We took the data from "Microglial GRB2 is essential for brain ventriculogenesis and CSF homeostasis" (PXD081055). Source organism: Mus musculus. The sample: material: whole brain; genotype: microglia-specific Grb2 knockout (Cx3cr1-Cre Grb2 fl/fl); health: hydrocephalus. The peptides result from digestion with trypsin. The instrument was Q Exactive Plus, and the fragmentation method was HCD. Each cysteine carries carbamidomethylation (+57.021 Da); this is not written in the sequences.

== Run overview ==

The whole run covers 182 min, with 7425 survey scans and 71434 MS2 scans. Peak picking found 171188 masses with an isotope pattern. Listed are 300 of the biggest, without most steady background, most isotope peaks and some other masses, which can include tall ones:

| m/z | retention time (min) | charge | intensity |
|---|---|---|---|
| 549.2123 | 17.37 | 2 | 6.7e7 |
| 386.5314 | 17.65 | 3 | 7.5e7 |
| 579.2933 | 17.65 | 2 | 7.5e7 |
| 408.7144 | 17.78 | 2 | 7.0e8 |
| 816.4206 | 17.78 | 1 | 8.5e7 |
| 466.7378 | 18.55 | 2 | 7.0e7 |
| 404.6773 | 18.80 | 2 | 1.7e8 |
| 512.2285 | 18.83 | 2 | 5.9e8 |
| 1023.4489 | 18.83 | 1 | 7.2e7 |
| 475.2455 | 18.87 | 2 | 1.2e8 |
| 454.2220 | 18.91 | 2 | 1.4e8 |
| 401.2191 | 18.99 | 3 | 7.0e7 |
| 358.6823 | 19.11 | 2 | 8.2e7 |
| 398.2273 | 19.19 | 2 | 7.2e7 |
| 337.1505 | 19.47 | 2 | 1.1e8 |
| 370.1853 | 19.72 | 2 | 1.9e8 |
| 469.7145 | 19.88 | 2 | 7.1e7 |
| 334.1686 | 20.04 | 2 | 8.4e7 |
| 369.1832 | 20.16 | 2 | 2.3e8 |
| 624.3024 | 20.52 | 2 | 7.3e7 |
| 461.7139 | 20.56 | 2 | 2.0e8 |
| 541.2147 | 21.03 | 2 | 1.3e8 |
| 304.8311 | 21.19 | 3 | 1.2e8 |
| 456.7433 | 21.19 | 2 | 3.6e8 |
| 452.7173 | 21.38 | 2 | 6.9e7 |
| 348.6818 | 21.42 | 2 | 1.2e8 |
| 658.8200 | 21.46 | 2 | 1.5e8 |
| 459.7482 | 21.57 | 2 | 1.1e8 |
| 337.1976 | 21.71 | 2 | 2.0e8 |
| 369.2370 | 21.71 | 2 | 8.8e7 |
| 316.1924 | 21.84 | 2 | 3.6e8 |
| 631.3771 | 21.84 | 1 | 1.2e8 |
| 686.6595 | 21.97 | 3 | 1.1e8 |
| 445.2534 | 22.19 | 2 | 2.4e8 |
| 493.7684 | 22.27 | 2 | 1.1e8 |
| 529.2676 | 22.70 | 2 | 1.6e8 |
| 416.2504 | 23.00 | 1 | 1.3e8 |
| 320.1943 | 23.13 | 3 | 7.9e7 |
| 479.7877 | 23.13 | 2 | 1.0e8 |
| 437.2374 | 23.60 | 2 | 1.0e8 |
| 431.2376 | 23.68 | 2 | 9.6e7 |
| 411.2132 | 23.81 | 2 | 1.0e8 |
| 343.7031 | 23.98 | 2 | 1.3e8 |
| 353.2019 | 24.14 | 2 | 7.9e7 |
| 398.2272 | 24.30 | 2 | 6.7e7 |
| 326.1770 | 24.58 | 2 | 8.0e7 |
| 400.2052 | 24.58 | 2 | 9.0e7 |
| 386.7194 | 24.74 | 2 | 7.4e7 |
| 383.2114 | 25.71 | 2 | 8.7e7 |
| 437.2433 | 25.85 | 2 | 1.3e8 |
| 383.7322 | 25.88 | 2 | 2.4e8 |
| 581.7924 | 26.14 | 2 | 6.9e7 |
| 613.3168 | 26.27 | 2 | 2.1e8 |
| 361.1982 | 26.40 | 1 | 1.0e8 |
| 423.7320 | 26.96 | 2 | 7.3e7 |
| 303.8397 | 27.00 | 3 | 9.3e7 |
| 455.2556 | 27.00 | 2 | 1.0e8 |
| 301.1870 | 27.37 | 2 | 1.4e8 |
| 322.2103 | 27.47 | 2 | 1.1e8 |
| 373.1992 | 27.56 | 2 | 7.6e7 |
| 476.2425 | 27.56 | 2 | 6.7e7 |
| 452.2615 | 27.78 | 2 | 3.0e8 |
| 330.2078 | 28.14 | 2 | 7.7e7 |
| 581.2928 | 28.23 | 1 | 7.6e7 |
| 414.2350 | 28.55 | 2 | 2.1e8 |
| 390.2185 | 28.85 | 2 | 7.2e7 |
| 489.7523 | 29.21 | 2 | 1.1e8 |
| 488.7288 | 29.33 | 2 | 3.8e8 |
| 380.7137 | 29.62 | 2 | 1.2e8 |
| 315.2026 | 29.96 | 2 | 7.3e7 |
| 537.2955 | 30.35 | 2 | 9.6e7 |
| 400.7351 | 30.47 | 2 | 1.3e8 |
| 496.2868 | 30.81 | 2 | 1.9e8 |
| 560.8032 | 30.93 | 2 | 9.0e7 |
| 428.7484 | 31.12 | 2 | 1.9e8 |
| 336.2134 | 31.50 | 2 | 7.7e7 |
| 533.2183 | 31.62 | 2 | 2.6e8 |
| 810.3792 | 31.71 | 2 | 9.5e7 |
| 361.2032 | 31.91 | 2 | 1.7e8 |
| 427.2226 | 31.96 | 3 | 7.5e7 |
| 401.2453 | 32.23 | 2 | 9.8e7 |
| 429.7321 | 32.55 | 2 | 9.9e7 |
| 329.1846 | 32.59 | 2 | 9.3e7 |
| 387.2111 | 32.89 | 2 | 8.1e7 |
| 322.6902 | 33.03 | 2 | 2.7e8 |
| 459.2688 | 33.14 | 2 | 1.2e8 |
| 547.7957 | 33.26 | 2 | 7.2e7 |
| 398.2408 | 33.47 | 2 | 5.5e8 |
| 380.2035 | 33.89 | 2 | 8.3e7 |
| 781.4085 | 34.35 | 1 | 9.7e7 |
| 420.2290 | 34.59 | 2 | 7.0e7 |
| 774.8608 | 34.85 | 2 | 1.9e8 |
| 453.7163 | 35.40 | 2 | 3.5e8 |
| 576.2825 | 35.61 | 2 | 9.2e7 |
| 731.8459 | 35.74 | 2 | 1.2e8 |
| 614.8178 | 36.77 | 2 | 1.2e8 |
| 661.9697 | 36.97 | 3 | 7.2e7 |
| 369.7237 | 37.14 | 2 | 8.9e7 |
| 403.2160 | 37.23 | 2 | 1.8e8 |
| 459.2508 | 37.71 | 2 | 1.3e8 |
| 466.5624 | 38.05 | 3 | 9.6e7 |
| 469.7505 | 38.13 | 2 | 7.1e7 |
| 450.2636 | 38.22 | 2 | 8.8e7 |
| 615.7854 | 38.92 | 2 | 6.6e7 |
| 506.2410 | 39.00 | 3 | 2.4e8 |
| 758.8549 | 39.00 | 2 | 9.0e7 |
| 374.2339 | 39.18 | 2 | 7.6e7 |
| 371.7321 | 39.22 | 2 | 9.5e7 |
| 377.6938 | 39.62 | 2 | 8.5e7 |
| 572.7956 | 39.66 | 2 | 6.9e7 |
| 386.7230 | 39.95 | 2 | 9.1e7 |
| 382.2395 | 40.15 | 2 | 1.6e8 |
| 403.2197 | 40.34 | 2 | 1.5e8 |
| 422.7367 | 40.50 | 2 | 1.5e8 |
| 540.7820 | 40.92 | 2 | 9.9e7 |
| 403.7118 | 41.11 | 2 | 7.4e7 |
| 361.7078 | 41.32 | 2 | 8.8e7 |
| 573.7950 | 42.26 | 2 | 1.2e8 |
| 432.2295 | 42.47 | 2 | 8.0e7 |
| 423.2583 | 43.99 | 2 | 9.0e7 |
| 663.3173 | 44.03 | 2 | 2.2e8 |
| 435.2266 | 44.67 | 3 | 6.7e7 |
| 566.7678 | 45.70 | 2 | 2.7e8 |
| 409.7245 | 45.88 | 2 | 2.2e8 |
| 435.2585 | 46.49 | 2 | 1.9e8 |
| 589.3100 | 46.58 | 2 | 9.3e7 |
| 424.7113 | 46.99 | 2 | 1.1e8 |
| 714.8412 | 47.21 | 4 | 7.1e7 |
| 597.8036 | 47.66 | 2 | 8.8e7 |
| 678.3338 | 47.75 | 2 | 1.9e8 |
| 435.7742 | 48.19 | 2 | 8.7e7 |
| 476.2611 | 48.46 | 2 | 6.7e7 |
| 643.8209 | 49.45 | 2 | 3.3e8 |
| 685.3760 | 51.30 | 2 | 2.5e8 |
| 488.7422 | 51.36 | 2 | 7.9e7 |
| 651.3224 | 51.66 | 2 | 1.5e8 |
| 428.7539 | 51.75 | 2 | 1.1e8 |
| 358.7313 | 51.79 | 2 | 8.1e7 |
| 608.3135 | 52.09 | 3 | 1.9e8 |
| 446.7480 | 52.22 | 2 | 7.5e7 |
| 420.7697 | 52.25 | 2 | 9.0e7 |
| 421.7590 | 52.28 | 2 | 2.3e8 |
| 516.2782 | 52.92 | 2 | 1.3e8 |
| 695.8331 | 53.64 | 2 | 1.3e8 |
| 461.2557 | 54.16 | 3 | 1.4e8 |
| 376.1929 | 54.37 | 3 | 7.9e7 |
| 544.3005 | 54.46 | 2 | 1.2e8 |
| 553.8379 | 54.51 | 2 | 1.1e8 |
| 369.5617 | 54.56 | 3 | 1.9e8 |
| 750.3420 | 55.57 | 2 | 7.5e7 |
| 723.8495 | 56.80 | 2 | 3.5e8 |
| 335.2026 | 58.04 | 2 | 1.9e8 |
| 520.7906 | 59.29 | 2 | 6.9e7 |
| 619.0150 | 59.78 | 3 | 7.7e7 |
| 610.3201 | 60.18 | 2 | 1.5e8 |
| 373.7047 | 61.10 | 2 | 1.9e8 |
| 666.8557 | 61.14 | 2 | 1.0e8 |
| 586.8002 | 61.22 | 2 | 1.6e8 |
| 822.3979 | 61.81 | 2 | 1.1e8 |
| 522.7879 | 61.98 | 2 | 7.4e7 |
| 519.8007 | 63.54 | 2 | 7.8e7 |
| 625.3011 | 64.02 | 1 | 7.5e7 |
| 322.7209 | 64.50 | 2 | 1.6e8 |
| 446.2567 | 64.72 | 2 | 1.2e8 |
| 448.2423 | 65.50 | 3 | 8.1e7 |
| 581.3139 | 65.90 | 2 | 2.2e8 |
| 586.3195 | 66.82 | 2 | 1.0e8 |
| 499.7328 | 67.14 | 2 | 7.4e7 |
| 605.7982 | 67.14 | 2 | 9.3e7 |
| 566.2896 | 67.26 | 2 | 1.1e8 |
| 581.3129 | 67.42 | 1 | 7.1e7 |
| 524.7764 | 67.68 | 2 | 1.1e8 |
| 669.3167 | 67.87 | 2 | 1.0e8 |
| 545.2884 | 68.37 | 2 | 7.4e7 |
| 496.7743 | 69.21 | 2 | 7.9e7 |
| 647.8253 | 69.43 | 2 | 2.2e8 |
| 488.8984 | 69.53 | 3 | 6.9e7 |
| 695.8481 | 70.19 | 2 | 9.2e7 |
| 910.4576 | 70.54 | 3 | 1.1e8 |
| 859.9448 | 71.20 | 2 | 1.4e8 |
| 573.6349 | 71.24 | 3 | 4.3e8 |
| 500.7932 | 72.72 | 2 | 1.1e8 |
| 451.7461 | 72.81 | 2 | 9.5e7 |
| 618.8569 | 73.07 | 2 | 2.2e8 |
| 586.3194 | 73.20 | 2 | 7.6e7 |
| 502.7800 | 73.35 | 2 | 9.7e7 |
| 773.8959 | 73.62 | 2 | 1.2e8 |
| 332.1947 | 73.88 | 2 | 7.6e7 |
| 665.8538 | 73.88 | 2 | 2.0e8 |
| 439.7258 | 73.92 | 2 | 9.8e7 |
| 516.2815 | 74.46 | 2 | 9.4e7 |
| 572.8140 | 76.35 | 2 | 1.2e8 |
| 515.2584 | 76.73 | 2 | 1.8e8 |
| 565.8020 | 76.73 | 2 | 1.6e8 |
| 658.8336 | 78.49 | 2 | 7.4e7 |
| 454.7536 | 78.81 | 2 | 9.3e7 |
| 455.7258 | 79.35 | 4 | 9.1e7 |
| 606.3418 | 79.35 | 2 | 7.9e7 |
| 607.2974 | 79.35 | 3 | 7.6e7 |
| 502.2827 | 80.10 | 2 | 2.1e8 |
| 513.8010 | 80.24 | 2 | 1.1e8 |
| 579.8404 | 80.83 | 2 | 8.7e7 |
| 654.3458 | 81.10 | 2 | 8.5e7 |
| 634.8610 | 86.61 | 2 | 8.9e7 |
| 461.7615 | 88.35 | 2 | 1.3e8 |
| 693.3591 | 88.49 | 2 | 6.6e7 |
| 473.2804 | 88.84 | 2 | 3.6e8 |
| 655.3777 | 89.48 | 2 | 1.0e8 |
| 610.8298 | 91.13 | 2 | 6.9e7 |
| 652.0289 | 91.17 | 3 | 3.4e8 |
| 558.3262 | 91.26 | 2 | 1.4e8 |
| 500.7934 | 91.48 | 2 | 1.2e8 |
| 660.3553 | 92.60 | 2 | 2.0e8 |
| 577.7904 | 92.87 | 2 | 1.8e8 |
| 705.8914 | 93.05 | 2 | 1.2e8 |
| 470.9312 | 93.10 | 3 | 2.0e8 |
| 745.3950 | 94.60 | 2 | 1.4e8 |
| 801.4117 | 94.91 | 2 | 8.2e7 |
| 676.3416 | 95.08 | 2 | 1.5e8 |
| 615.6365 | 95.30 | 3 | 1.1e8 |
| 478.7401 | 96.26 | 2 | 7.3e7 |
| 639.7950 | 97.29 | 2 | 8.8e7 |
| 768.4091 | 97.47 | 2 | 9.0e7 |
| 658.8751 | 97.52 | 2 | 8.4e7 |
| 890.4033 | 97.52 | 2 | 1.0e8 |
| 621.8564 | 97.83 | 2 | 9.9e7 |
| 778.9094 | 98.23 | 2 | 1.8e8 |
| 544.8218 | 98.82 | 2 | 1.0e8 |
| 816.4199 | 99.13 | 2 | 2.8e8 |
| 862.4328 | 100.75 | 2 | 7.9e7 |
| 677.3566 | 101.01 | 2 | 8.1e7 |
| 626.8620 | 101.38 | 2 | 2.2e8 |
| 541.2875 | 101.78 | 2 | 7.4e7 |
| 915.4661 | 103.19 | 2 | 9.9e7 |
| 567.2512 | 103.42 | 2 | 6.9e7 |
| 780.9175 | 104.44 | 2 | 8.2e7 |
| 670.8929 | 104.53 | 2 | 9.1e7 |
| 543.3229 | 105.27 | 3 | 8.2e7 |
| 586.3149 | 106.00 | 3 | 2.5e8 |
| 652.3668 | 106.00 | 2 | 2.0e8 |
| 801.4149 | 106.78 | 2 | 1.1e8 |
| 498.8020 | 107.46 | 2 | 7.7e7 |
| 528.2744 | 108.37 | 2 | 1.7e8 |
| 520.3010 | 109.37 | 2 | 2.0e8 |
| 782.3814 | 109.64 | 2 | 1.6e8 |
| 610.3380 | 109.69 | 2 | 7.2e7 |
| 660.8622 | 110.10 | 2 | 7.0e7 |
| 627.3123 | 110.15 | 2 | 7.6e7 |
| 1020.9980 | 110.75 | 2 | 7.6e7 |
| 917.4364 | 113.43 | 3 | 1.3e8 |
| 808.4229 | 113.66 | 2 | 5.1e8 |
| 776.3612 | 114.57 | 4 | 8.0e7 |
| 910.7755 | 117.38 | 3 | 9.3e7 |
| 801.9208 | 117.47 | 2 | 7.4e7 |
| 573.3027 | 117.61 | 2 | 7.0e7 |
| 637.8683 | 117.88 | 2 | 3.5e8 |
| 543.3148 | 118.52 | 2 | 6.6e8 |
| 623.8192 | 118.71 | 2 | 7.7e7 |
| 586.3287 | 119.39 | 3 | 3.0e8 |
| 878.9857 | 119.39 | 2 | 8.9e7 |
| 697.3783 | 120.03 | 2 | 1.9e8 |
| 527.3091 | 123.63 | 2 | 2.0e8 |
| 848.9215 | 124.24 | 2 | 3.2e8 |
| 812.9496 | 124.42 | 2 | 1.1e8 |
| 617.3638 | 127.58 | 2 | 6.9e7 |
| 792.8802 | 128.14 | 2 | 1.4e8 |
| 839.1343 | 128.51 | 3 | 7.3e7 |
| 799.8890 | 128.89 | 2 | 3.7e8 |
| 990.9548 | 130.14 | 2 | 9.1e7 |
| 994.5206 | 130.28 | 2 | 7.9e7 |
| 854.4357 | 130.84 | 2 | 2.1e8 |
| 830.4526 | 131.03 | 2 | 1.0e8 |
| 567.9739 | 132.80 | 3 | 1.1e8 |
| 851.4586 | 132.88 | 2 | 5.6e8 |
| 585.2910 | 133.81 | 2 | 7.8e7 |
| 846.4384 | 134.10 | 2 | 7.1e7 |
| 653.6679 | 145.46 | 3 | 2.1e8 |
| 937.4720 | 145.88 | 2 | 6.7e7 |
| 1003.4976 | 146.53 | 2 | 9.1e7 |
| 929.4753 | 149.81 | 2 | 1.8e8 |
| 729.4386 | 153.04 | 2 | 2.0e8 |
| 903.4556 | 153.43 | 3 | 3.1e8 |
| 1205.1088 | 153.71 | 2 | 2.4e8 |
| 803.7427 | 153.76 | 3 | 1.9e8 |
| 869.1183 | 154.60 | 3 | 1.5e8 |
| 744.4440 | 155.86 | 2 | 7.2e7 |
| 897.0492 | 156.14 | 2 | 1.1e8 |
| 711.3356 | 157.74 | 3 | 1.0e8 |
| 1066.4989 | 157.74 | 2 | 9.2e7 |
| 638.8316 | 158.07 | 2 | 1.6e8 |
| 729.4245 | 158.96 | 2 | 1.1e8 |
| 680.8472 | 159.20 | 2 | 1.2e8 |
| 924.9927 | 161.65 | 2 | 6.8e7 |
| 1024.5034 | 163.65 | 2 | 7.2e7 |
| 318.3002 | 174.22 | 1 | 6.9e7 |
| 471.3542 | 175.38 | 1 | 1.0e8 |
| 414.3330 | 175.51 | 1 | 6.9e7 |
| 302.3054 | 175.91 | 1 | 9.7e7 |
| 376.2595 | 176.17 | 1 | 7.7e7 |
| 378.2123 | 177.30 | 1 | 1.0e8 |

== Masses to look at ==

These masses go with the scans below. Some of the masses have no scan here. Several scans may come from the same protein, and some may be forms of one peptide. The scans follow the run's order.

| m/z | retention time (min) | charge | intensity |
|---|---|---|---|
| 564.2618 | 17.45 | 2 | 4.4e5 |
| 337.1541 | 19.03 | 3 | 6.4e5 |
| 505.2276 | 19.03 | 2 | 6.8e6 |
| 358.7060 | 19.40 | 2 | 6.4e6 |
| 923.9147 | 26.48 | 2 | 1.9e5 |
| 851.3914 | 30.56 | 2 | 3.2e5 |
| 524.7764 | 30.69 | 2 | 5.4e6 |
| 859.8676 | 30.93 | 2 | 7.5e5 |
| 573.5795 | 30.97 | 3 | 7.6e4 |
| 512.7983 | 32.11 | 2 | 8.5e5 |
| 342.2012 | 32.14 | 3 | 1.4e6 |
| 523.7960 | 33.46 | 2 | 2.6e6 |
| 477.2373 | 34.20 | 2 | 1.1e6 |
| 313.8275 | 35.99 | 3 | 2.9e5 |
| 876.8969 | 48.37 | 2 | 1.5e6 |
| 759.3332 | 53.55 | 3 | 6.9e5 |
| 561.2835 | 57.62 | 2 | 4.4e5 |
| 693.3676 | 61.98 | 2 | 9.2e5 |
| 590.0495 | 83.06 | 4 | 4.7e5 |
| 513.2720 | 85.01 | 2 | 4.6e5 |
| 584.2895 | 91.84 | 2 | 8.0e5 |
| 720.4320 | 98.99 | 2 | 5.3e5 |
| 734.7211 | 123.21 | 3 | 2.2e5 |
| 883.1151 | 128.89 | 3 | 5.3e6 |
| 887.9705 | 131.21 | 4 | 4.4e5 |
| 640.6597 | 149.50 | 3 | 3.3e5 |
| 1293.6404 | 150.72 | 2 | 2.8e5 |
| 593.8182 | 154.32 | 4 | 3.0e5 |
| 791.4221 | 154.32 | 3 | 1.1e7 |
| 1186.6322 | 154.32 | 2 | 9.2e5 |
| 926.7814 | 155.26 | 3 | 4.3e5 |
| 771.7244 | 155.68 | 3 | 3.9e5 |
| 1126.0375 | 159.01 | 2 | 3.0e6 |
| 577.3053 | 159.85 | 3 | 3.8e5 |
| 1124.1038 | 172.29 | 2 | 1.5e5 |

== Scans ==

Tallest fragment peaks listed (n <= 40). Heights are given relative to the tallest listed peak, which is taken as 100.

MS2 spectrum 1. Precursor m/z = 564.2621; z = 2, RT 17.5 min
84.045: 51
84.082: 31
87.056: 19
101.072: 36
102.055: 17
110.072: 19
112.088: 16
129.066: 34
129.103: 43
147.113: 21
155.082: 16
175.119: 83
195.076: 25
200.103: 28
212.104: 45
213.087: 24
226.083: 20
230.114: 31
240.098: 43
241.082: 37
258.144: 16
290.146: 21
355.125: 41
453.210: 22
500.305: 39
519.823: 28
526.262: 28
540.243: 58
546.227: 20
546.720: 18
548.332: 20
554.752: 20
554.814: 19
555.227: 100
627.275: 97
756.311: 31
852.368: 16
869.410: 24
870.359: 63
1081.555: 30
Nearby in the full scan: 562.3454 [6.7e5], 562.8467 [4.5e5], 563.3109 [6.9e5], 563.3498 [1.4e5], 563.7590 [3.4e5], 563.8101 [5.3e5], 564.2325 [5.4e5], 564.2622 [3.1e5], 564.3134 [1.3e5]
Hits:
- QENTQSTYR with an M+1 precursor - moderate
What each peak is: y1 = 175.12 | y4 = 526.26 | y7 = 869.41 | y7-NH3 = 852.37 | b2-H2O = 240.10 | b2-NH3 = 241.08 | b3-NH3 = 355.13 | a1 = 101.07 | a2 = 230.11 | p-H2O^2+ = 554.75 | imm(E-H2O) = 84.05 | imm(N) = 87.06 | imm(E) = 102.06 | imm(R-NH3) = 112.09

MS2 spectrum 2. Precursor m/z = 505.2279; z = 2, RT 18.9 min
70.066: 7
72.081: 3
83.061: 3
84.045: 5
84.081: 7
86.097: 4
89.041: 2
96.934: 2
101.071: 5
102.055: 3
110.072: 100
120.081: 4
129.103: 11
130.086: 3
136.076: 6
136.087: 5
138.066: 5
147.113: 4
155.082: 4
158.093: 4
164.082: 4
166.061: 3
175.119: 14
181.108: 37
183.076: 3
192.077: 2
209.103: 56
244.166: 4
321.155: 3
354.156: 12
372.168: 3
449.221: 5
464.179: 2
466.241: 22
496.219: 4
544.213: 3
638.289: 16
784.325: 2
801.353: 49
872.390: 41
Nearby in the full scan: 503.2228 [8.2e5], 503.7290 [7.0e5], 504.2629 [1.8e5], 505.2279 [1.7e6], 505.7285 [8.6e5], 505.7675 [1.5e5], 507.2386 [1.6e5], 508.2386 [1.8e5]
Hits:
- HAYGDQYR - very high
What each peak is: y1 = 175.12 | y3 = 466.24 | y5 = 638.29 | y6 = 801.35 | y7 = 872.39 | b2 = 209.10 | b3 = 372.17 | b5 = 544.21 | y1-NH3 = 158.09 | y2-NH3 = 321.16 | y6-NH3 = 784.33 | b3-H2O = 354.16 | a2 = 181.11 | p-H2O^2+ = 496.22 | int(YGDQ) = 464.18 | imm(Q-NH3) = 84.05 | imm(Q) = 101.07 | imm(H) = 110.07 | imm(Y) = 136.08

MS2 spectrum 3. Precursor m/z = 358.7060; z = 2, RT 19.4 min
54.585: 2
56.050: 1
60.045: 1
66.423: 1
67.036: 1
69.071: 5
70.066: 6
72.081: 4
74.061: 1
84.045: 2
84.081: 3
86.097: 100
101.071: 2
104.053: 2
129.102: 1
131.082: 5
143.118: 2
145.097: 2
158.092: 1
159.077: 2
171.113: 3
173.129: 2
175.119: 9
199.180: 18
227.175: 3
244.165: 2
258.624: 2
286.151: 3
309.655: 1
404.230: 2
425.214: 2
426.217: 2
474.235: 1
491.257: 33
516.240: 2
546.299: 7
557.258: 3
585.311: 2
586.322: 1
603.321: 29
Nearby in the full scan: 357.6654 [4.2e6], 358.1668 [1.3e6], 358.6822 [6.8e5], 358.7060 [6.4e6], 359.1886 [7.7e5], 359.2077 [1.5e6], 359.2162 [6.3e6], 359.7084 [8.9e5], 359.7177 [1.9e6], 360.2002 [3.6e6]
Hits:
- IGGTNVR - moderate
What each peak is: y1 = 175.12 | y5 = 546.30 | y6 = 603.32 | b2 = 171.11 | y1-NH3 = 158.09 | y6-H2O = 585.31 | b5-H2O = 425.21 | a2 = 143.12 | int(GT-CO) = 131.08 | int(GT) = 159.08 | imm(V) = 72.08 | imm(T) = 74.06 | imm(L/I) = 86.10

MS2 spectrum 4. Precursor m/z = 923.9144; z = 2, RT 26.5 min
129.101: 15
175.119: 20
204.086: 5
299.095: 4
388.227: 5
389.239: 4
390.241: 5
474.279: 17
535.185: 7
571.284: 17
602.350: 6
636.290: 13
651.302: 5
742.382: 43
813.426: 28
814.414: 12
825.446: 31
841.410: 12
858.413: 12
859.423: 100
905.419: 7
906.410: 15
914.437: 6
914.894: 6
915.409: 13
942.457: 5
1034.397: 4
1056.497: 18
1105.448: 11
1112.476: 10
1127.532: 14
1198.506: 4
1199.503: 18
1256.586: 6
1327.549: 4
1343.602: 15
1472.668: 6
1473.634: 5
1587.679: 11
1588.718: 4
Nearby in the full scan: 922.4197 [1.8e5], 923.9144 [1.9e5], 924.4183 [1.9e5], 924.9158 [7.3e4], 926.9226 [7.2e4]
Hits:
- KMDESEANEAPAGEAAAR - very high
What each peak is: y1 = 175.12 | y4 = 388.23 | y8 = 742.38 | y9 = 813.43 | y10 = 942.46 | y11 = 1056.50 | y12 = 1127.53 | y13 = 1256.59 | y14 = 1343.60 | y15 = 1472.67 | y16 = 1587.68 | b9 = 1034.40 | b10 = 1105.45 | p-H2O^2+ = 914.89 | p-NH3^2+ = 915.41

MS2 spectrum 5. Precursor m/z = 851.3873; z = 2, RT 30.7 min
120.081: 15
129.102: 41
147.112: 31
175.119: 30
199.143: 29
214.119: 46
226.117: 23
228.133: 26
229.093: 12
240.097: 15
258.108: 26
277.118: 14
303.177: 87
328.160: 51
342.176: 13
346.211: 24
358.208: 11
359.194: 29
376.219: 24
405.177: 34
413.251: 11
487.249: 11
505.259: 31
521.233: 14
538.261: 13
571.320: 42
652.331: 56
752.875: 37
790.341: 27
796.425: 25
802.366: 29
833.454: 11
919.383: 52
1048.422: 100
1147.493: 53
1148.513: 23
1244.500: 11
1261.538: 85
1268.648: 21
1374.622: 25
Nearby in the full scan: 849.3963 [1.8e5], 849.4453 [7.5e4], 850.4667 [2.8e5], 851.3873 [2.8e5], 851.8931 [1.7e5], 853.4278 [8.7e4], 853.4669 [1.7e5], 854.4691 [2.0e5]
Hits:
- VNNLNVEENNSGDQR - high
What each peak is: y1 = 175.12 | y2 = 303.18 | y7 = 790.34 | y8 = 919.38 | y9 = 1048.42 | y10 = 1147.49 | y11 = 1261.54 | y12 = 1374.62 | b2 = 214.12 | b3 = 328.16 | y11-NH3 = 1244.50 | b5-NH3 = 538.26 | int(NL) = 228.13 | int(NN) = 229.09 | int(NNL) = 342.18

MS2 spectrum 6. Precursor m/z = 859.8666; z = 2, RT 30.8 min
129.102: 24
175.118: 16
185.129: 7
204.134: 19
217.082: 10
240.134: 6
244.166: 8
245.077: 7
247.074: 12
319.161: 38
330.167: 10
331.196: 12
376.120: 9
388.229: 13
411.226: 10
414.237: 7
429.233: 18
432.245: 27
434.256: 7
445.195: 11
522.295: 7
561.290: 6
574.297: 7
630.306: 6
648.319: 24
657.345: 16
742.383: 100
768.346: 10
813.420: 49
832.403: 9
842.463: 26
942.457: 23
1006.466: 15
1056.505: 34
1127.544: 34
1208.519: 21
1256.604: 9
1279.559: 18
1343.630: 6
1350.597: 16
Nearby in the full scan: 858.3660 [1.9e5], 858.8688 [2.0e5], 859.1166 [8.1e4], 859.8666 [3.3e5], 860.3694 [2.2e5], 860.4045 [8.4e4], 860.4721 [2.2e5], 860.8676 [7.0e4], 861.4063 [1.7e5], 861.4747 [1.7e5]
Compared with scan 4, this peptide measures about 128.10 Da lighter. Shared peaks include that scan's y1, y4, y8, y9, y10, y11 and y12.
Hits:
- MDESEANEAPAGEAAAR - very high
What each peak is: y1 = 175.12 | y4 = 388.23 | y6 = 574.30 | y8 = 742.38 | y9 = 813.42 | y10 = 942.46 | y11 = 1056.51 | y12 = 1127.54 | b2 = 247.07 | b3 = 376.12 | int(ES) = 217.08 | int(APA) = 240.13 | int(DE) = 245.08

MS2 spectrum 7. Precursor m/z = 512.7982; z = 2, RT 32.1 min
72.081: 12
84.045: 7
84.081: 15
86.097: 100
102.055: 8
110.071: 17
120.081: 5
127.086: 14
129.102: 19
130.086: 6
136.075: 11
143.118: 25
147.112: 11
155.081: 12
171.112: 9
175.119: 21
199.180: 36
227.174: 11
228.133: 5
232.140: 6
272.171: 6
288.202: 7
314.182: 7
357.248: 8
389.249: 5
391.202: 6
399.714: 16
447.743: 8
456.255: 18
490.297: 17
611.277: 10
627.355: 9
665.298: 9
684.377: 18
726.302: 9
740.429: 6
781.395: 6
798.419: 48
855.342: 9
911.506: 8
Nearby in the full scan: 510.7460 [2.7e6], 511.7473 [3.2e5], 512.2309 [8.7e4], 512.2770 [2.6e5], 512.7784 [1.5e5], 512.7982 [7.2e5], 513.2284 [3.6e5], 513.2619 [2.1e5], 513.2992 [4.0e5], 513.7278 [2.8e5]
Hits:
- ILNGHTLTR - very high
What each peak is: y1 = 175.12 | y3 = 389.25 | y4 = 490.30 | y5 = 627.36 | y5^2+ = 314.18 | y6 = 684.38 | y7 = 798.42 | y7^2+ = 399.71 | y8 = 911.51 | y8^2+ = 456.26 | b2 = 227.17 | y7-NH3 = 781.40 | y7-NH3^2+ = 391.20 | y8-NH3^2+ = 447.74 | a2 = 199.18 | int(LN) = 228.13 | imm(L/I) = 86.10 | imm(H) = 110.07

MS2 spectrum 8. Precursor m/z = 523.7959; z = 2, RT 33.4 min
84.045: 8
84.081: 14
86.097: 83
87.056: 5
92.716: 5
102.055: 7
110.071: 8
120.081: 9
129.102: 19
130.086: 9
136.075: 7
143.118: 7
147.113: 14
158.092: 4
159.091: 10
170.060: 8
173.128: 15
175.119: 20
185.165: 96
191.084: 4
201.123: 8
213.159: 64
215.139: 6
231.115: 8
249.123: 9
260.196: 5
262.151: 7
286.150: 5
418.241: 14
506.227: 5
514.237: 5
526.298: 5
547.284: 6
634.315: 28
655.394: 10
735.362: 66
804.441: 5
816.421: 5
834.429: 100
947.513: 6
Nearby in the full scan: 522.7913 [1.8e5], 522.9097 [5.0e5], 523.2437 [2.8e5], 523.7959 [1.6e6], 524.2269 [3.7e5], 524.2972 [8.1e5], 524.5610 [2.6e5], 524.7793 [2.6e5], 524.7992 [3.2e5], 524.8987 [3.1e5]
Hits:
- VIVTSESGVR - very high
What each peak is: y1 = 175.12 | y4 = 418.24 | y5 = 547.28 | y6 = 634.32 | y7 = 735.36 | y8 = 834.43 | y9 = 947.51 | b2 = 213.16 | y1-NH3 = 158.09 | y8-H2O = 816.42 | a2 = 185.17 | int(VT-CO) = 173.13 | int(VT) = 201.12 | imm(E-H2O) = 84.05 | imm(L/I) = 86.10 | imm(E) = 102.06

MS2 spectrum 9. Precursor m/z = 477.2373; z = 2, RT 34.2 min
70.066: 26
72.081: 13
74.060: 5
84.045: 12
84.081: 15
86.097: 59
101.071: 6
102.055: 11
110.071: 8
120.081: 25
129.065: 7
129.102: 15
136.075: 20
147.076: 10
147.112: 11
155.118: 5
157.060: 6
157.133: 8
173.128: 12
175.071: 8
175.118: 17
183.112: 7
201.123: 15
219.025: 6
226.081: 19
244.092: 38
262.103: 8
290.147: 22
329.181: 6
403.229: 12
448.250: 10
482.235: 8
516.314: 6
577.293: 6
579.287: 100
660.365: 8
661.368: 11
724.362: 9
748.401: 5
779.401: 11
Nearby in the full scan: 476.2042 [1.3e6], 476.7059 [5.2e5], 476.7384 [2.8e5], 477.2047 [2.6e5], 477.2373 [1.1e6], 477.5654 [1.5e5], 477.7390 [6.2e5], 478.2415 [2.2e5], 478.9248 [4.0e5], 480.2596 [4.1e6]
Hits:
- SSSLPSYGR - very high
What each peak is: y1 = 175.12 | y4 = 482.24 | y5 = 579.29 | y5^2+ = 290.15 | y7 = 779.40 | b2 = 175.07 | b3 = 262.10 | b2-H2O = 157.06 | b3-H2O = 244.09 | a2 = 147.08 | int(SL-CO) = 173.13 | int(SL-H2O) = 183.11 | int(SL) = 201.12 | imm(P) = 70.07 | imm(L/I) = 86.10 | imm(Y) = 136.08

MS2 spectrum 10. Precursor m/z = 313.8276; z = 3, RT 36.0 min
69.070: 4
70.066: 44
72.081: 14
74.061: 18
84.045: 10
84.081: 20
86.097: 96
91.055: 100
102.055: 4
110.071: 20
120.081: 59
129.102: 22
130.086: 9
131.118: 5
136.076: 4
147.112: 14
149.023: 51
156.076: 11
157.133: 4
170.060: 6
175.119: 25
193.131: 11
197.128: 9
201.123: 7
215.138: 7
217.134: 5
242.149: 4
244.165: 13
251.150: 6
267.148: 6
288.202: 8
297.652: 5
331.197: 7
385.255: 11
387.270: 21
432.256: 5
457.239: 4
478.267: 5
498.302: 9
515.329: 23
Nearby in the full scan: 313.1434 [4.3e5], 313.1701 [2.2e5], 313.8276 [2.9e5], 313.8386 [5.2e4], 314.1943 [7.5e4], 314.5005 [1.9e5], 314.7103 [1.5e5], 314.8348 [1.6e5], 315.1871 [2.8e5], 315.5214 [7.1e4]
Hits:
- TPFHTSLH - very low
What each peak is: y1 = 156.08 | y4 = 457.24 | y5^2+ = 297.65 | y2-H2O = 251.15 | a1 = 74.06 | imm(P) = 70.07 | imm(L/I) = 86.10 | imm(H) = 110.07 | imm(F) = 120.08

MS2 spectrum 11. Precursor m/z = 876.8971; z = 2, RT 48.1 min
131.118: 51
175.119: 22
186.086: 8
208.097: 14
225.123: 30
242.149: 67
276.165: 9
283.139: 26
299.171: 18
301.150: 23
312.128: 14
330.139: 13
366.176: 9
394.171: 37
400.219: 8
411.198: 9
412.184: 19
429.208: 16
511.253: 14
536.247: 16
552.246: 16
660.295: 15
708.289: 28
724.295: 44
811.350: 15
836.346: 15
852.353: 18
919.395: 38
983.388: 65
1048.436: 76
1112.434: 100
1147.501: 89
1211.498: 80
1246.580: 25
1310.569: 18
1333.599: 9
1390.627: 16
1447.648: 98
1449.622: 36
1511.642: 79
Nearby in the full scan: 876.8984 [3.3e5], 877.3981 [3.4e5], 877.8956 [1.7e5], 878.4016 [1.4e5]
Hits:
- IQGGSVVEMQGDEM[Oxidation]TR - high
- IQGGSVVEM[Oxidation]QGDEMTR - very low
The fragments leave the site open.
What each peak is under the best match: y1 = 175.12 | y2 = 276.17 | y4 = 552.25 | y6 = 724.30 | y7 = 852.35 | y8 = 983.39 | y9 = 1112.43 | y10 = 1211.50 | y11 = 1310.57 | y14 = 1511.64 | b2 = 242.15 | b3 = 299.17 | y6-CH4SO = 660.30 | y8-CH4SO = 919.40 | y9-CH4SO = 1048.44 | y10-CH4SO = 1147.50 | y12-CH4SO = 1333.60 | y13-CH4SO = 1390.63 | y14-CH4SO = 1447.65 | y15-H2O^2+ = 811.35 | b2-NH3 = 225.12 | int(QG) = 186.09 | int(GGSV) = 301.15 | int(QGGS) = 330.14

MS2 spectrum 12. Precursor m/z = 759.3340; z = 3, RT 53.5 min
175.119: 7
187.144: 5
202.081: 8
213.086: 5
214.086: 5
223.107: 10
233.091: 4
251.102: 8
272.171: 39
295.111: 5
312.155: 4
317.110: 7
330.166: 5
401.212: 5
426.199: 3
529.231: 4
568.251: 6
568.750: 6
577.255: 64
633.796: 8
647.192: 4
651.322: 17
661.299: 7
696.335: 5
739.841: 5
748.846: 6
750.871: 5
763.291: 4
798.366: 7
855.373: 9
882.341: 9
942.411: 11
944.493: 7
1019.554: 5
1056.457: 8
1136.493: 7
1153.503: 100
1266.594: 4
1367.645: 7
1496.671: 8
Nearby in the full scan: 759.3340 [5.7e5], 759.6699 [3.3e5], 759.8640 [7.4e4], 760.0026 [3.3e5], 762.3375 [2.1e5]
Hits:
- YSNSDNVETIPNSGHMEEPR - very high
What each peak is: y1 = 175.12 | y2 = 272.17 | y3 = 401.21 | y5 = 661.30 | y6 = 798.37 | y7 = 855.37 | y8 = 942.41 | y9 = 1056.46 | y10 = 1153.50 | y10^2+ = 577.26 | y11 = 1266.59 | y11^2+ = 633.80 | y12 = 1367.65 | y13 = 1496.67 | y13^2+ = 748.85 | b2 = 251.10 | y10-NH3 = 1136.49 | y10-H2O^2+ = 568.25 | y10-NH3^2+ = 568.75 | y13-H2O^2+ = 739.84 | b2-H2O = 233.09 | b7-NH3 = 763.29 | a2 = 223.11 | int(SN) = 202.08 | int(VET-H2O) = 312.16 | int(NSD) = 317.11 | int(VET) = 330.17

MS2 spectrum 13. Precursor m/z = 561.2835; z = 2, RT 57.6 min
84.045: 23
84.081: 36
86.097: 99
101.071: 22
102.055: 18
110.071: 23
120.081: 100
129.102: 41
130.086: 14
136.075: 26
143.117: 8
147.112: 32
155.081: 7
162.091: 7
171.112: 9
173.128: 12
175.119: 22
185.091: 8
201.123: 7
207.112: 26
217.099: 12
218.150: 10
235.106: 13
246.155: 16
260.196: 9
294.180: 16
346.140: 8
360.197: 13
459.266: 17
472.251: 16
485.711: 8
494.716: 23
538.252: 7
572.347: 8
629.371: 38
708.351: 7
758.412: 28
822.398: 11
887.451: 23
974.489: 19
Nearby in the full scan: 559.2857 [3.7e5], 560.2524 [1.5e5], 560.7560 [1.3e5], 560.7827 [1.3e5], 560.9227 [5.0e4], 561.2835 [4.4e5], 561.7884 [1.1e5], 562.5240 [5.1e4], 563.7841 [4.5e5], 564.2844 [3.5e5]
Hits:
- FSEEGLVNAR - very high
What each peak is: y1 = 175.12 | y2 = 246.16 | y3 = 360.20 | y4 = 459.27 | y5 = 572.35 | y6 = 629.37 | y7 = 758.41 | y8 = 887.45 | y9 = 974.49 | b2 = 235.11 | b2-H2O = 217.10 | b3-H2O = 346.14 | a2 = 207.11 | int(GL-CO) = 143.12 | int(GL) = 171.11 | imm(E-H2O) = 84.05 | imm(L/I) = 86.10 | imm(E) = 102.06 | imm(F) = 120.08

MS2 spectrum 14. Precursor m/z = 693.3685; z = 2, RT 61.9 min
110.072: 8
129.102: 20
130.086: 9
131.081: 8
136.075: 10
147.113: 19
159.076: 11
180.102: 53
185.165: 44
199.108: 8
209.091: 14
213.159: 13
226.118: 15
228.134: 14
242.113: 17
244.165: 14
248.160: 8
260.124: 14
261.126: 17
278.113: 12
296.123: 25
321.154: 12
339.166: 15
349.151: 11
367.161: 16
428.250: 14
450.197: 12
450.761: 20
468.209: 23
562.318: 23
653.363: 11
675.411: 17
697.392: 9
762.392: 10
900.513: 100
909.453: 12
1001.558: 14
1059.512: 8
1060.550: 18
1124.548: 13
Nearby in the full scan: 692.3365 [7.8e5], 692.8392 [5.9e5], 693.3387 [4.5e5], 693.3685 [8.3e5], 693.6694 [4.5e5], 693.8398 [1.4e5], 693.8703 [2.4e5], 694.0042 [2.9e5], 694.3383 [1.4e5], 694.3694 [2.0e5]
Hits:
- EPSATPQISNLTK - very high
What each peak is: y1 = 147.11 | y2 = 248.16 | y5 = 562.32 | y8 = 900.51 | y8^2+ = 450.76 | y9 = 1001.56 | y1-H2O = 129.10 | y1-NH3 = 130.09 | b2-H2O = 209.09 | b3-H2O = 296.12 | b4-H2O = 367.16 | b5-H2O = 468.21 | a2 = 199.11 | int(SA-CO) = 131.08 | int(SA) = 159.08 | int(PQ) = 226.12 | int(NL) = 228.13 | int(SAT-H2O) = 242.11 | int(SAT) = 260.12 | int(ISNL) = 428.25 | int(PQISNL) = 653.36

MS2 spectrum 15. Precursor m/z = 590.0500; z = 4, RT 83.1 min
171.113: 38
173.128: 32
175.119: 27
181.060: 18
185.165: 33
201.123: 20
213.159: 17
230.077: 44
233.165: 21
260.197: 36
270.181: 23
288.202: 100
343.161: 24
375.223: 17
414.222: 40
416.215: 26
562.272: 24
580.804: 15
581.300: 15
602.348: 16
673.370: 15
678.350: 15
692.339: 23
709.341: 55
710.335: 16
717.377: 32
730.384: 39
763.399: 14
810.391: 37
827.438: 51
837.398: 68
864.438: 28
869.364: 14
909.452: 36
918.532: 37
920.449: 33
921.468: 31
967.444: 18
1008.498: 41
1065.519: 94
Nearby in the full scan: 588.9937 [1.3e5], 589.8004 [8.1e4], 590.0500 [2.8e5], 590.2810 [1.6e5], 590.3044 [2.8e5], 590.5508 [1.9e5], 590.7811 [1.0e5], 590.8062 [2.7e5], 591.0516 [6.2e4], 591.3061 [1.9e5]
Hits:
- TDHGADIVSRPPHFPGGPSLGSR - high
What each peak is: y1 = 175.12 | y7 = 673.37 | y8 = 730.38 | y9 = 827.44 | y9^2+ = 414.22 | b12^3+ = 416.22 | b13^2+ = 692.34 | b16^3+ = 562.27

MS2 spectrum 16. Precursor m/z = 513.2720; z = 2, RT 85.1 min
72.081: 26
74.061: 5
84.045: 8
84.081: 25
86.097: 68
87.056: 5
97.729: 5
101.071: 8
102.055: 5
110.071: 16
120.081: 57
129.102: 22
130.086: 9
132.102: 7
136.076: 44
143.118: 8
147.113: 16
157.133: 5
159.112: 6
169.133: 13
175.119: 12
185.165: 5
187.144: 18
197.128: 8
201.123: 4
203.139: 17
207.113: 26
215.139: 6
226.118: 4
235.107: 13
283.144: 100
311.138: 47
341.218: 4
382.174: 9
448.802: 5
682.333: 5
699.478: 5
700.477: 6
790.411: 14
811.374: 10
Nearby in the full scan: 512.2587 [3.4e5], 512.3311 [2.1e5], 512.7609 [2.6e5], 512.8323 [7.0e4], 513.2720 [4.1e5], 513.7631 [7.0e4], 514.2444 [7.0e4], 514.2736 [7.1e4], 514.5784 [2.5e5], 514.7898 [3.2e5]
Hits:
- QPGAATAPAGGK - low
What each peak is: y1 = 147.11 | b2 = 226.12 | b3 = 283.14 | y1-H2O = 129.10 | y1-NH3 = 130.09 | a1 = 101.07 | imm(T) = 74.06 | imm(Q-NH3) = 84.05 | imm(K-NH3) = 84.08

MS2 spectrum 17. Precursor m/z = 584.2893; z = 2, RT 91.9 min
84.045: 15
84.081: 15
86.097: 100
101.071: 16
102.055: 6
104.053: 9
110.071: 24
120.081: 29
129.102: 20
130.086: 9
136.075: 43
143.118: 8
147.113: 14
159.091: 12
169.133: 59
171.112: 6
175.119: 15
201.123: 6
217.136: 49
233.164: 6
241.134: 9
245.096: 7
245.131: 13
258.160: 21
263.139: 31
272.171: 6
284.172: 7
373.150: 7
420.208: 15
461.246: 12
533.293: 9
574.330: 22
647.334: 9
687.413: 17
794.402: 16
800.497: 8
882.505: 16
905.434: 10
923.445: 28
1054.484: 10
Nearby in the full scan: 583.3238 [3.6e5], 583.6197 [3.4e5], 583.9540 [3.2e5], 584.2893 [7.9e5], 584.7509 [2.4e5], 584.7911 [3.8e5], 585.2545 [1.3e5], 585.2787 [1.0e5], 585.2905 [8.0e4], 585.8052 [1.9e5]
Hits:
- LMEFNLGTDK - very high
What each peak is: y1 = 147.11 | y4 = 420.21 | y5 = 533.29 | y6 = 647.33 | y7 = 794.40 | y8 = 923.45 | y9 = 1054.48 | b2 = 245.13 | y1-H2O = 129.10 | y1-NH3 = 130.09 | y8-H2O = 905.43 | a2 = 217.14 | int(LG-CO) = 143.12 | int(LG) = 171.11 | imm(E-H2O) = 84.05 | imm(K-NH3) = 84.08 | imm(L/I) = 86.10 | imm(E) = 102.06 | imm(M) = 104.05 | imm(F) = 120.08

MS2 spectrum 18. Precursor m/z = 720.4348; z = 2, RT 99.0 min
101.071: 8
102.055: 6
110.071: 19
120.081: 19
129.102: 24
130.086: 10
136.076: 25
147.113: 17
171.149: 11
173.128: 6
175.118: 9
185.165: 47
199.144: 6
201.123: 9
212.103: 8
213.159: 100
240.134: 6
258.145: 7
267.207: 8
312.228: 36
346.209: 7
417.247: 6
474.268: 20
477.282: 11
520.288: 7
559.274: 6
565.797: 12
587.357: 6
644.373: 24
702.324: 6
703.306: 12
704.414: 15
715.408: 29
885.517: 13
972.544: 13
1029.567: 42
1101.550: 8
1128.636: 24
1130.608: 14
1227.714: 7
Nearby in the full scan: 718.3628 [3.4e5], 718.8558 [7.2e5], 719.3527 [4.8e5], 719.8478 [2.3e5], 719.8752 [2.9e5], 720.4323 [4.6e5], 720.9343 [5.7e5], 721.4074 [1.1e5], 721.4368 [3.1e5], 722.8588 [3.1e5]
Hits:
- VLVVGSGIAGLGAAQK - very high
What each peak is: y1 = 147.11 | y3 = 346.21 | y4 = 417.25 | y5 = 474.27 | y6 = 587.36 | y7 = 644.37 | y8 = 715.41 | y10 = 885.52 | y11 = 972.54 | y12 = 1029.57 | y13 = 1128.64 | y14 = 1227.71 | b2 = 213.16 | b3 = 312.23 | y1-H2O = 129.10 | y1-NH3 = 130.09 | y2-NH3 = 258.15 | a2 = 185.17 | int(VV-CO) = 171.15 | int(VV) = 199.14 | imm(Q) = 101.07

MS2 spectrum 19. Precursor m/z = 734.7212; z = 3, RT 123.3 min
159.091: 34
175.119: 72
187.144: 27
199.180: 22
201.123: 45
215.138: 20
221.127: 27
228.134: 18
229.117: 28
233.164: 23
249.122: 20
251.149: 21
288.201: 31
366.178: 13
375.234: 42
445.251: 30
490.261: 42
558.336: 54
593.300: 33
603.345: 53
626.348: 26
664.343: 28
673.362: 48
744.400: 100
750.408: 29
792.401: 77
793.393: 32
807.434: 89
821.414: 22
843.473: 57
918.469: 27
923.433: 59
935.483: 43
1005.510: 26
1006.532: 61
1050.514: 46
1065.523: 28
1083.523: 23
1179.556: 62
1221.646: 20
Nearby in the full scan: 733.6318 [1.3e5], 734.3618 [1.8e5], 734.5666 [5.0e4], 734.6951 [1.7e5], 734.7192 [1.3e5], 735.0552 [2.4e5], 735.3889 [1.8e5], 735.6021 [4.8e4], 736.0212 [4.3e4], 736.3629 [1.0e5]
Hits:
- APSSLAVSPDGTLYVADLGNVR - high
What each peak is: y1 = 175.12 | y4 = 445.25 | y5 = 558.34 | y6 = 673.36 | y7 = 744.40 | y8 = 843.47 | y9 = 1006.53 | b7 = 626.35 | b12 = 1083.52 | b12-H2O = 1065.52 | a3 = 228.13

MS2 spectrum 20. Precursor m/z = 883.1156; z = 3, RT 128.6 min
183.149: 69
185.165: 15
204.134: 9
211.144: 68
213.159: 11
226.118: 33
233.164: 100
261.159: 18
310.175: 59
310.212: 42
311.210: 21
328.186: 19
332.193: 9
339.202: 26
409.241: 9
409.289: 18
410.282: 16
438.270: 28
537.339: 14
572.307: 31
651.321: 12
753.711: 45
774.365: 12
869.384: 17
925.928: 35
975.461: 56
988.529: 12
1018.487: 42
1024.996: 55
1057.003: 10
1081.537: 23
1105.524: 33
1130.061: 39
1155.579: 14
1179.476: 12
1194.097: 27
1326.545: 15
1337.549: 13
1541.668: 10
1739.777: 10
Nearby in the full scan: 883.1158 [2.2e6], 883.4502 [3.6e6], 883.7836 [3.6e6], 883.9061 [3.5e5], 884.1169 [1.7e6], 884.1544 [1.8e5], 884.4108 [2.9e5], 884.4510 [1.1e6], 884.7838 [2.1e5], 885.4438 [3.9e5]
Hits:
- DILLVGQGQTSDHLTFNMCLIDR with an M+1 precursor - very low
What each peak is: y15^2+ = 925.93 | y17^2+ = 1018.49 | b19-H2O^2+ = 1057.00

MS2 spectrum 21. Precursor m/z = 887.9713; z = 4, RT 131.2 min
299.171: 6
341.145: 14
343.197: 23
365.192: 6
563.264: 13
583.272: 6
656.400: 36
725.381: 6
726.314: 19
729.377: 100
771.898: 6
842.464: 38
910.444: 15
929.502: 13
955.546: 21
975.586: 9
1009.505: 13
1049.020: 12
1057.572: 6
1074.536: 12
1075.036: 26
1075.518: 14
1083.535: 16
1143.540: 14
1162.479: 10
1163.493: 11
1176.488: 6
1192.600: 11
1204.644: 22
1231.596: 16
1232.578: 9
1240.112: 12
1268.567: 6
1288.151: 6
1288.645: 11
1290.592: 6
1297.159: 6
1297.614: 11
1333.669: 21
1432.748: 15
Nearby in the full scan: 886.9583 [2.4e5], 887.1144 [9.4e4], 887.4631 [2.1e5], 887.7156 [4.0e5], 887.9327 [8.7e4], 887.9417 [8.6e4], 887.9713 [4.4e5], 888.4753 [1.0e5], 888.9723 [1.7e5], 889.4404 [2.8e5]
Hits:
- QVAPAKADLEPESFRPNLSDPSELLLPDQIEK with an M+2 precursor - low
What each peak is: y6 = 729.38 | y6^2+ = 365.19 | y7 = 842.46 | y8 = 955.55 | b3 = 299.17 | b20^2+ = 1083.54 | b23^2+ = 1240.11 | b20-H2O^2+ = 1074.54 | b20-NH3^2+ = 1075.04 | b23-NH3^2+ = 1231.60 | int(PDQ) = 341.15 | int(PDQIE) = 583.27

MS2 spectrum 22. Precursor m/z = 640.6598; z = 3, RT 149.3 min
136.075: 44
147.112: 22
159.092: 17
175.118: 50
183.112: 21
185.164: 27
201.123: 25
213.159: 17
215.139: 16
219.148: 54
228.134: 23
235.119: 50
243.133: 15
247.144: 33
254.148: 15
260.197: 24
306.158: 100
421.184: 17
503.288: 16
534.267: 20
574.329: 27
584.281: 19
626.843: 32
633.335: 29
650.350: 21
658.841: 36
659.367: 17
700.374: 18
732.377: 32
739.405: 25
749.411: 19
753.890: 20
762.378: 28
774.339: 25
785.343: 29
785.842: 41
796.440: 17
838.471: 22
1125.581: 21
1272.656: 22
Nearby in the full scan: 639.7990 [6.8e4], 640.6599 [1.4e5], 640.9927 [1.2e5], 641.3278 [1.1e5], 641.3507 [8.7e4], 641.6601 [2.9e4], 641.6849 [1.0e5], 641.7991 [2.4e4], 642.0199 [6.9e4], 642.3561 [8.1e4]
Hits:
- LNADPHFFTQVFQDLK - very high
What each peak is: y1 = 147.11 | y2 = 260.20 | y5 = 650.35 | y6 = 749.41 | y9 = 1125.58 | y10 = 1272.66 | y12^2+ = 753.89 | b2 = 228.13

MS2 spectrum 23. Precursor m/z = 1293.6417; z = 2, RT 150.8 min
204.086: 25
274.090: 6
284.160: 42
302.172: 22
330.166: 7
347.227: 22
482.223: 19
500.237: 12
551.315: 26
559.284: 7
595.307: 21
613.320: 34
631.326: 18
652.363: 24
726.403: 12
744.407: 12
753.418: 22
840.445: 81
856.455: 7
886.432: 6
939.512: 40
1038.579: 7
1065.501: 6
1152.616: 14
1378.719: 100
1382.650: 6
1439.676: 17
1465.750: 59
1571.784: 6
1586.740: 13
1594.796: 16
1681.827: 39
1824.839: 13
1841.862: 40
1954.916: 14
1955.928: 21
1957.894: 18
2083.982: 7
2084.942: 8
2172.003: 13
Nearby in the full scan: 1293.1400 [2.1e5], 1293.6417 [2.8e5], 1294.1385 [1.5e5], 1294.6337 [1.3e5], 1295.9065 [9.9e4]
Hits:
- TSLLSELCSESPENVVSTTGFSIK with an M+1 precursor - very high
What each peak is: y3 = 347.23 | y5 = 551.32 | y6 = 652.36 | y7 = 753.42 | y8 = 840.45 | y9 = 939.51 | y10 = 1038.58 | y11 = 1152.62 | y13 = 1378.72 | y14 = 1465.75 | y15 = 1594.80 | y16 = 1681.83 | y17 = 1841.86 | y18 = 1954.92 | y19 = 2083.98 | b3 = 302.17 | b6 = 631.33 | b7 = 744.41 | y17-NH3 = 1824.84 | b3-H2O = 284.16 | b6-H2O = 613.32 | b7-H2O = 726.40 | b8-H2O = 886.43 | int(LSE) = 330.17 | y18 M+1 = 1955.93

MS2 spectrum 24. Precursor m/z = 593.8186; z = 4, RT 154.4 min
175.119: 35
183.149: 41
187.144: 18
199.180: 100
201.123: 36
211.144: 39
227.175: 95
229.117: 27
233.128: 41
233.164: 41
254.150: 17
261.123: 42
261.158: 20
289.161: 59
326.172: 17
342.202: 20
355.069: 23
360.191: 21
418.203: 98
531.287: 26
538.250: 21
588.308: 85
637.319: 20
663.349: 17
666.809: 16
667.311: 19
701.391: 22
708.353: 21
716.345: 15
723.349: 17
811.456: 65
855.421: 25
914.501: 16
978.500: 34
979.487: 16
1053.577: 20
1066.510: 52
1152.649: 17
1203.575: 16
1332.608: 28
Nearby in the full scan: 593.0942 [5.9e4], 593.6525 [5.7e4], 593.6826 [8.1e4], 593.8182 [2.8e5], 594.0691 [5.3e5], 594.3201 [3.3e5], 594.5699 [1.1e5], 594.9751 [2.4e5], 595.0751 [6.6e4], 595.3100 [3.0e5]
Hits:
- LILPYVELDLHSYDLGIENR - very high
What each peak is: y1 = 175.12 | y2 = 289.16 | y3 = 418.20 | y4 = 531.29 | y5 = 588.31 | y6 = 701.39 | y8 = 979.49 | y9 = 1066.51 | y10 = 1203.58 | y12^2+ = 716.35 | b2 = 227.18 | a2 = 199.18 | int(LP-CO) = 183.15 | int(VE-CO) = 201.12 | int(LP) = 211.14 | int(VE) = 229.12 | int(PY-CO) = 233.13 | int(PY) = 261.12 | int(VEL) = 342.20 | int(PYV) = 360.19

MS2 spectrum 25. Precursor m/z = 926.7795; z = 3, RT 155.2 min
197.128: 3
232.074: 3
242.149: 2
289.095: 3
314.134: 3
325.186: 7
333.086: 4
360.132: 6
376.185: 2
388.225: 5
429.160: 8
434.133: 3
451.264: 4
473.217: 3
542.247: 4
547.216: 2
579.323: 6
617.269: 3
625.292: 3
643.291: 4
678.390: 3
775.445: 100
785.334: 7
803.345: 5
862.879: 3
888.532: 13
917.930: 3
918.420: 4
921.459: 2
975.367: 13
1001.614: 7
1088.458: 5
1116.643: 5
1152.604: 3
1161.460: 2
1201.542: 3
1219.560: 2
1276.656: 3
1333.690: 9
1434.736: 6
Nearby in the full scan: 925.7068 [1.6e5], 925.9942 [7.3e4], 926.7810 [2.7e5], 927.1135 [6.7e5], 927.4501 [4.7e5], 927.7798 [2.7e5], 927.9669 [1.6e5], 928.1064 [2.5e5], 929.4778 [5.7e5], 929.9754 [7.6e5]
Hits:
- ACQLGSWPTDDLTGCDLIPVQYLR - very high
What each peak is: y3 = 451.26 | y4 = 579.32 | y5 = 678.39 | y6 = 775.45 | y6^2+ = 388.23 | y7 = 888.53 | y8 = 1001.61 | y9 = 1116.64 | y10 = 1276.66 | y11 = 1333.69 | y12 = 1434.74 | b2 = 232.07 | b3 = 360.13 | b4 = 473.22 | b6 = 617.27 | b7 = 803.35 | b7-H2O = 785.33 | int(PV) = 197.13 | int(QL) = 242.15 | int(CQ) = 289.10 | int(PTD) = 314.13 | int(PVQ) = 325.19 | int(GCD) = 333.09 | int(PTDD) = 429.16 | int(TGCD) = 434.13 | int(PTDDL) = 542.25 | int(PTDDLT) = 643.29

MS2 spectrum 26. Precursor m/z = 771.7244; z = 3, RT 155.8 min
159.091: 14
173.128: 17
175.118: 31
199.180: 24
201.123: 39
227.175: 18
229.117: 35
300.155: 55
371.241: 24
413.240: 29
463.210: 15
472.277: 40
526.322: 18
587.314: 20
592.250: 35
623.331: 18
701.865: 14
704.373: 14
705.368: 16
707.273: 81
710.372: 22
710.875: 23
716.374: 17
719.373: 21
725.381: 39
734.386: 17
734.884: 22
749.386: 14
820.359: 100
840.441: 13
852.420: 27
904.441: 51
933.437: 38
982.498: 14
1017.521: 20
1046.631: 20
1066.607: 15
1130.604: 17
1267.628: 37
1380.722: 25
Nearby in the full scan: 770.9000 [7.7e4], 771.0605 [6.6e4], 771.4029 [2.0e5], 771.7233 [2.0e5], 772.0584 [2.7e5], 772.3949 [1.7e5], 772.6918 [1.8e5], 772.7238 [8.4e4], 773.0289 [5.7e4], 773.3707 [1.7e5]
Hits:
- STQVPHFLLEDLLLDECGAR - high
What each peak is: y1 = 175.12 | y4 = 463.21 | y5 = 592.25 | y6 = 707.27 | y7 = 820.36 | y8 = 933.44 | b11 = 1267.63 | b12 = 1380.72

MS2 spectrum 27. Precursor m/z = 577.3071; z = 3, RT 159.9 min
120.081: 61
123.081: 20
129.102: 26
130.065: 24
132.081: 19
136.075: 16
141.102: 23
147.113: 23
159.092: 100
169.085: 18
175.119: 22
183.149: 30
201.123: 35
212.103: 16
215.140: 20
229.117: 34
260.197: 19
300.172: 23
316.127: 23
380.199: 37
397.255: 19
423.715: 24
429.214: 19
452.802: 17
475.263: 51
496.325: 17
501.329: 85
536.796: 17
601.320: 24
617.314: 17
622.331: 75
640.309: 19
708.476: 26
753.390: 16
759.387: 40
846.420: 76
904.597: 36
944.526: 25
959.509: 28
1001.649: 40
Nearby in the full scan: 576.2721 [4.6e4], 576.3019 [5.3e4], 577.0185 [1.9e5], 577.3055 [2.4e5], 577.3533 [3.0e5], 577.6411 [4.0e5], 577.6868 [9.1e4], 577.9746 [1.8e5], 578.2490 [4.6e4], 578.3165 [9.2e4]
Hits:
- QTLWELLSHFAQTR - very high
What each peak is: y1 = 175.12 | y4 = 475.26 | y5 = 622.33 | y6 = 759.39 | y6^2+ = 380.20 | y7 = 846.42 | y7^2+ = 423.72 | y8 = 959.51 | y9^2+ = 536.80 | y10^2+ = 601.32 | b2-H2O = 212.10 | b5-H2O = 640.31 | b6-H2O = 753.39 | int(LS) = 201.12 | int(TL) = 215.14 | int(LW) = 300.17 | int(WE) = 316.13 | int(LWE) = 429.21 | imm(F) = 120.08 | imm(W) = 159.09

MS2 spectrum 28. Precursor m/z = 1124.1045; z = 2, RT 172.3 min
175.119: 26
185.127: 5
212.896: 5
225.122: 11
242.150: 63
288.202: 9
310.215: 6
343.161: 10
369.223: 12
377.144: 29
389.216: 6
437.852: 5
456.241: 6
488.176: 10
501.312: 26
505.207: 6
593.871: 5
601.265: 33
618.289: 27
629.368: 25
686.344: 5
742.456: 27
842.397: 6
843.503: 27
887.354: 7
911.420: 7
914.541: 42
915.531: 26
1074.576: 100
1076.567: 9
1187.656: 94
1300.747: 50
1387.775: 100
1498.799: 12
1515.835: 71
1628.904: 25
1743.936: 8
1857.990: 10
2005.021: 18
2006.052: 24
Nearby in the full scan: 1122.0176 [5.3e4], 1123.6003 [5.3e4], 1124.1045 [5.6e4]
Hits: unassigned

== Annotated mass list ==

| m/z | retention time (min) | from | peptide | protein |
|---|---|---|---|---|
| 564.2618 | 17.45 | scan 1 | QENTQSTYR with an M+1 precursor (uncertain) | Tenm1, if the peptide is right |
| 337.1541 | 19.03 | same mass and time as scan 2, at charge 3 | HAYGDQYR | Idh1 |
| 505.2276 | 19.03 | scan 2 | HAYGDQYR | Idh1 |
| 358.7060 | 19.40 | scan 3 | IGGTNVR (uncertain) | Eif4a1 (or a close relative), if the peptide is right |
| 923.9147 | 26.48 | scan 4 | KMDESEANEAPAGEAAAR | Oxr1 |
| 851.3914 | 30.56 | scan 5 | VNNLNVEENNSGDQR | Maged1 |
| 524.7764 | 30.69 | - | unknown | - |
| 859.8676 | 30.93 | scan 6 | MDESEANEAPAGEAAAR | Oxr1 |
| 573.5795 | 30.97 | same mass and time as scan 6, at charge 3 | MDESEANEAPAGEAAAR | Oxr1 |
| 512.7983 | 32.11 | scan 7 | ILNGHTLTR | Letm1 |
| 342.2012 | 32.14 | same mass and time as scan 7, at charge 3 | ILNGHTLTR | Letm1 |
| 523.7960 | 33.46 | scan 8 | VIVTSESGVR | Ttll12 |
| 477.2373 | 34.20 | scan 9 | SSSLPSYGR | Dmtn |
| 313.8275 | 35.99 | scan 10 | TPFHTSLH (only a guess) | Dmtn, if the peptide is right |
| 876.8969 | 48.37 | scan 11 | IQGGSVVEMQGDEM[Oxidation]TR (site uncertain) | Idh1 |
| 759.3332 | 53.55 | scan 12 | YSNSDNVETIPNSGHMEEPR | Gpr158 |
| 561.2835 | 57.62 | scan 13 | FSEEGLVNAR | Tenm1 |
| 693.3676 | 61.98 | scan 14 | EPSATPQISNLTK | Clip1 |
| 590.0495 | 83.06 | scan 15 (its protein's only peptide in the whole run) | TDHGADIVSRPPHFPGGPSLGSR | Map4 (rests on one peptide) |
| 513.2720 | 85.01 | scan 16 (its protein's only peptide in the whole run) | QPGAATAPAGGK (only a guess) | Hmg20b, if the peptide is right (rests on one peptide) |
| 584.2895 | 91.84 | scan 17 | LMEFNLGTDK | Exoc5 |
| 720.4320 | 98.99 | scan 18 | VLVVGSGIAGLGAAQK | Paox |
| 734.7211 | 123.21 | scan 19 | APSSLAVSPDGTLYVADLGNVR | Tenm1 |
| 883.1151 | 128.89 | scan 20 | DILLVGQGQTSDHLTFNMCLIDR with an M+1 precursor (only a guess) | Gpr158, if the peptide is right |
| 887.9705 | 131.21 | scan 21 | QVAPAKADLEPESFRPNLSDPSELLLPDQIEK with an M+2 precursor (uncertain) | Oxr1, if the peptide is right |
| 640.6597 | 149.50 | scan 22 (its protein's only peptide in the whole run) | LNADPHFFTQVFQDLK | Cdk5r2 (rests on one peptide) |
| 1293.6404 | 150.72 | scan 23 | TSLLSELCSESPENVVSTTGFSIK with an M+1 precursor | Arl15 |
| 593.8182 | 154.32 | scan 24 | LILPYVELDLHSYDLGIENR | Idh1 |
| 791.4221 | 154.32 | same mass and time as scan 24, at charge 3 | LILPYVELDLHSYDLGIENR | Idh1 |
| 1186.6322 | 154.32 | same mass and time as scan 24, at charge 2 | LILPYVELDLHSYDLGIENR | Idh1 |
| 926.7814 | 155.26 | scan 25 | ACQLGSWPTDDLTGCDLIPVQYLR | Grm5 |
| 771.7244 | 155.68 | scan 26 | STQVPHFLLEDLLLDECGAR | Dhx29 |
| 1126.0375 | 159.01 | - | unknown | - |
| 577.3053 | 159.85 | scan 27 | QTLWELLSHFAQTR | Aspscr1 |
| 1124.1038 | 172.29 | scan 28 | unknown | - |

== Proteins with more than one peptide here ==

- Scans 2, 11 and 24: 3 peptides of Isocitrate dehydrogenase [NADP] cytoplasmic (Idh1, O88844). These scans cover residues 5-20, 30-49 and 133-140 of its 414 residues.
- Scans 4 and 6: 2 peptides of Oxidation resistance protein 1 (Oxr1, Q4KMM3). These scans cover residues 625-642 of its 866 residues. Scan 21 may belong here too.
- Scans 13 and 19: 2 peptides of Teneurin-1 (Tenm1, Q9WTS4). These scans cover residues 1502-1523 and 2035-2044 of its 2731 residues. Scan 1 may belong here too.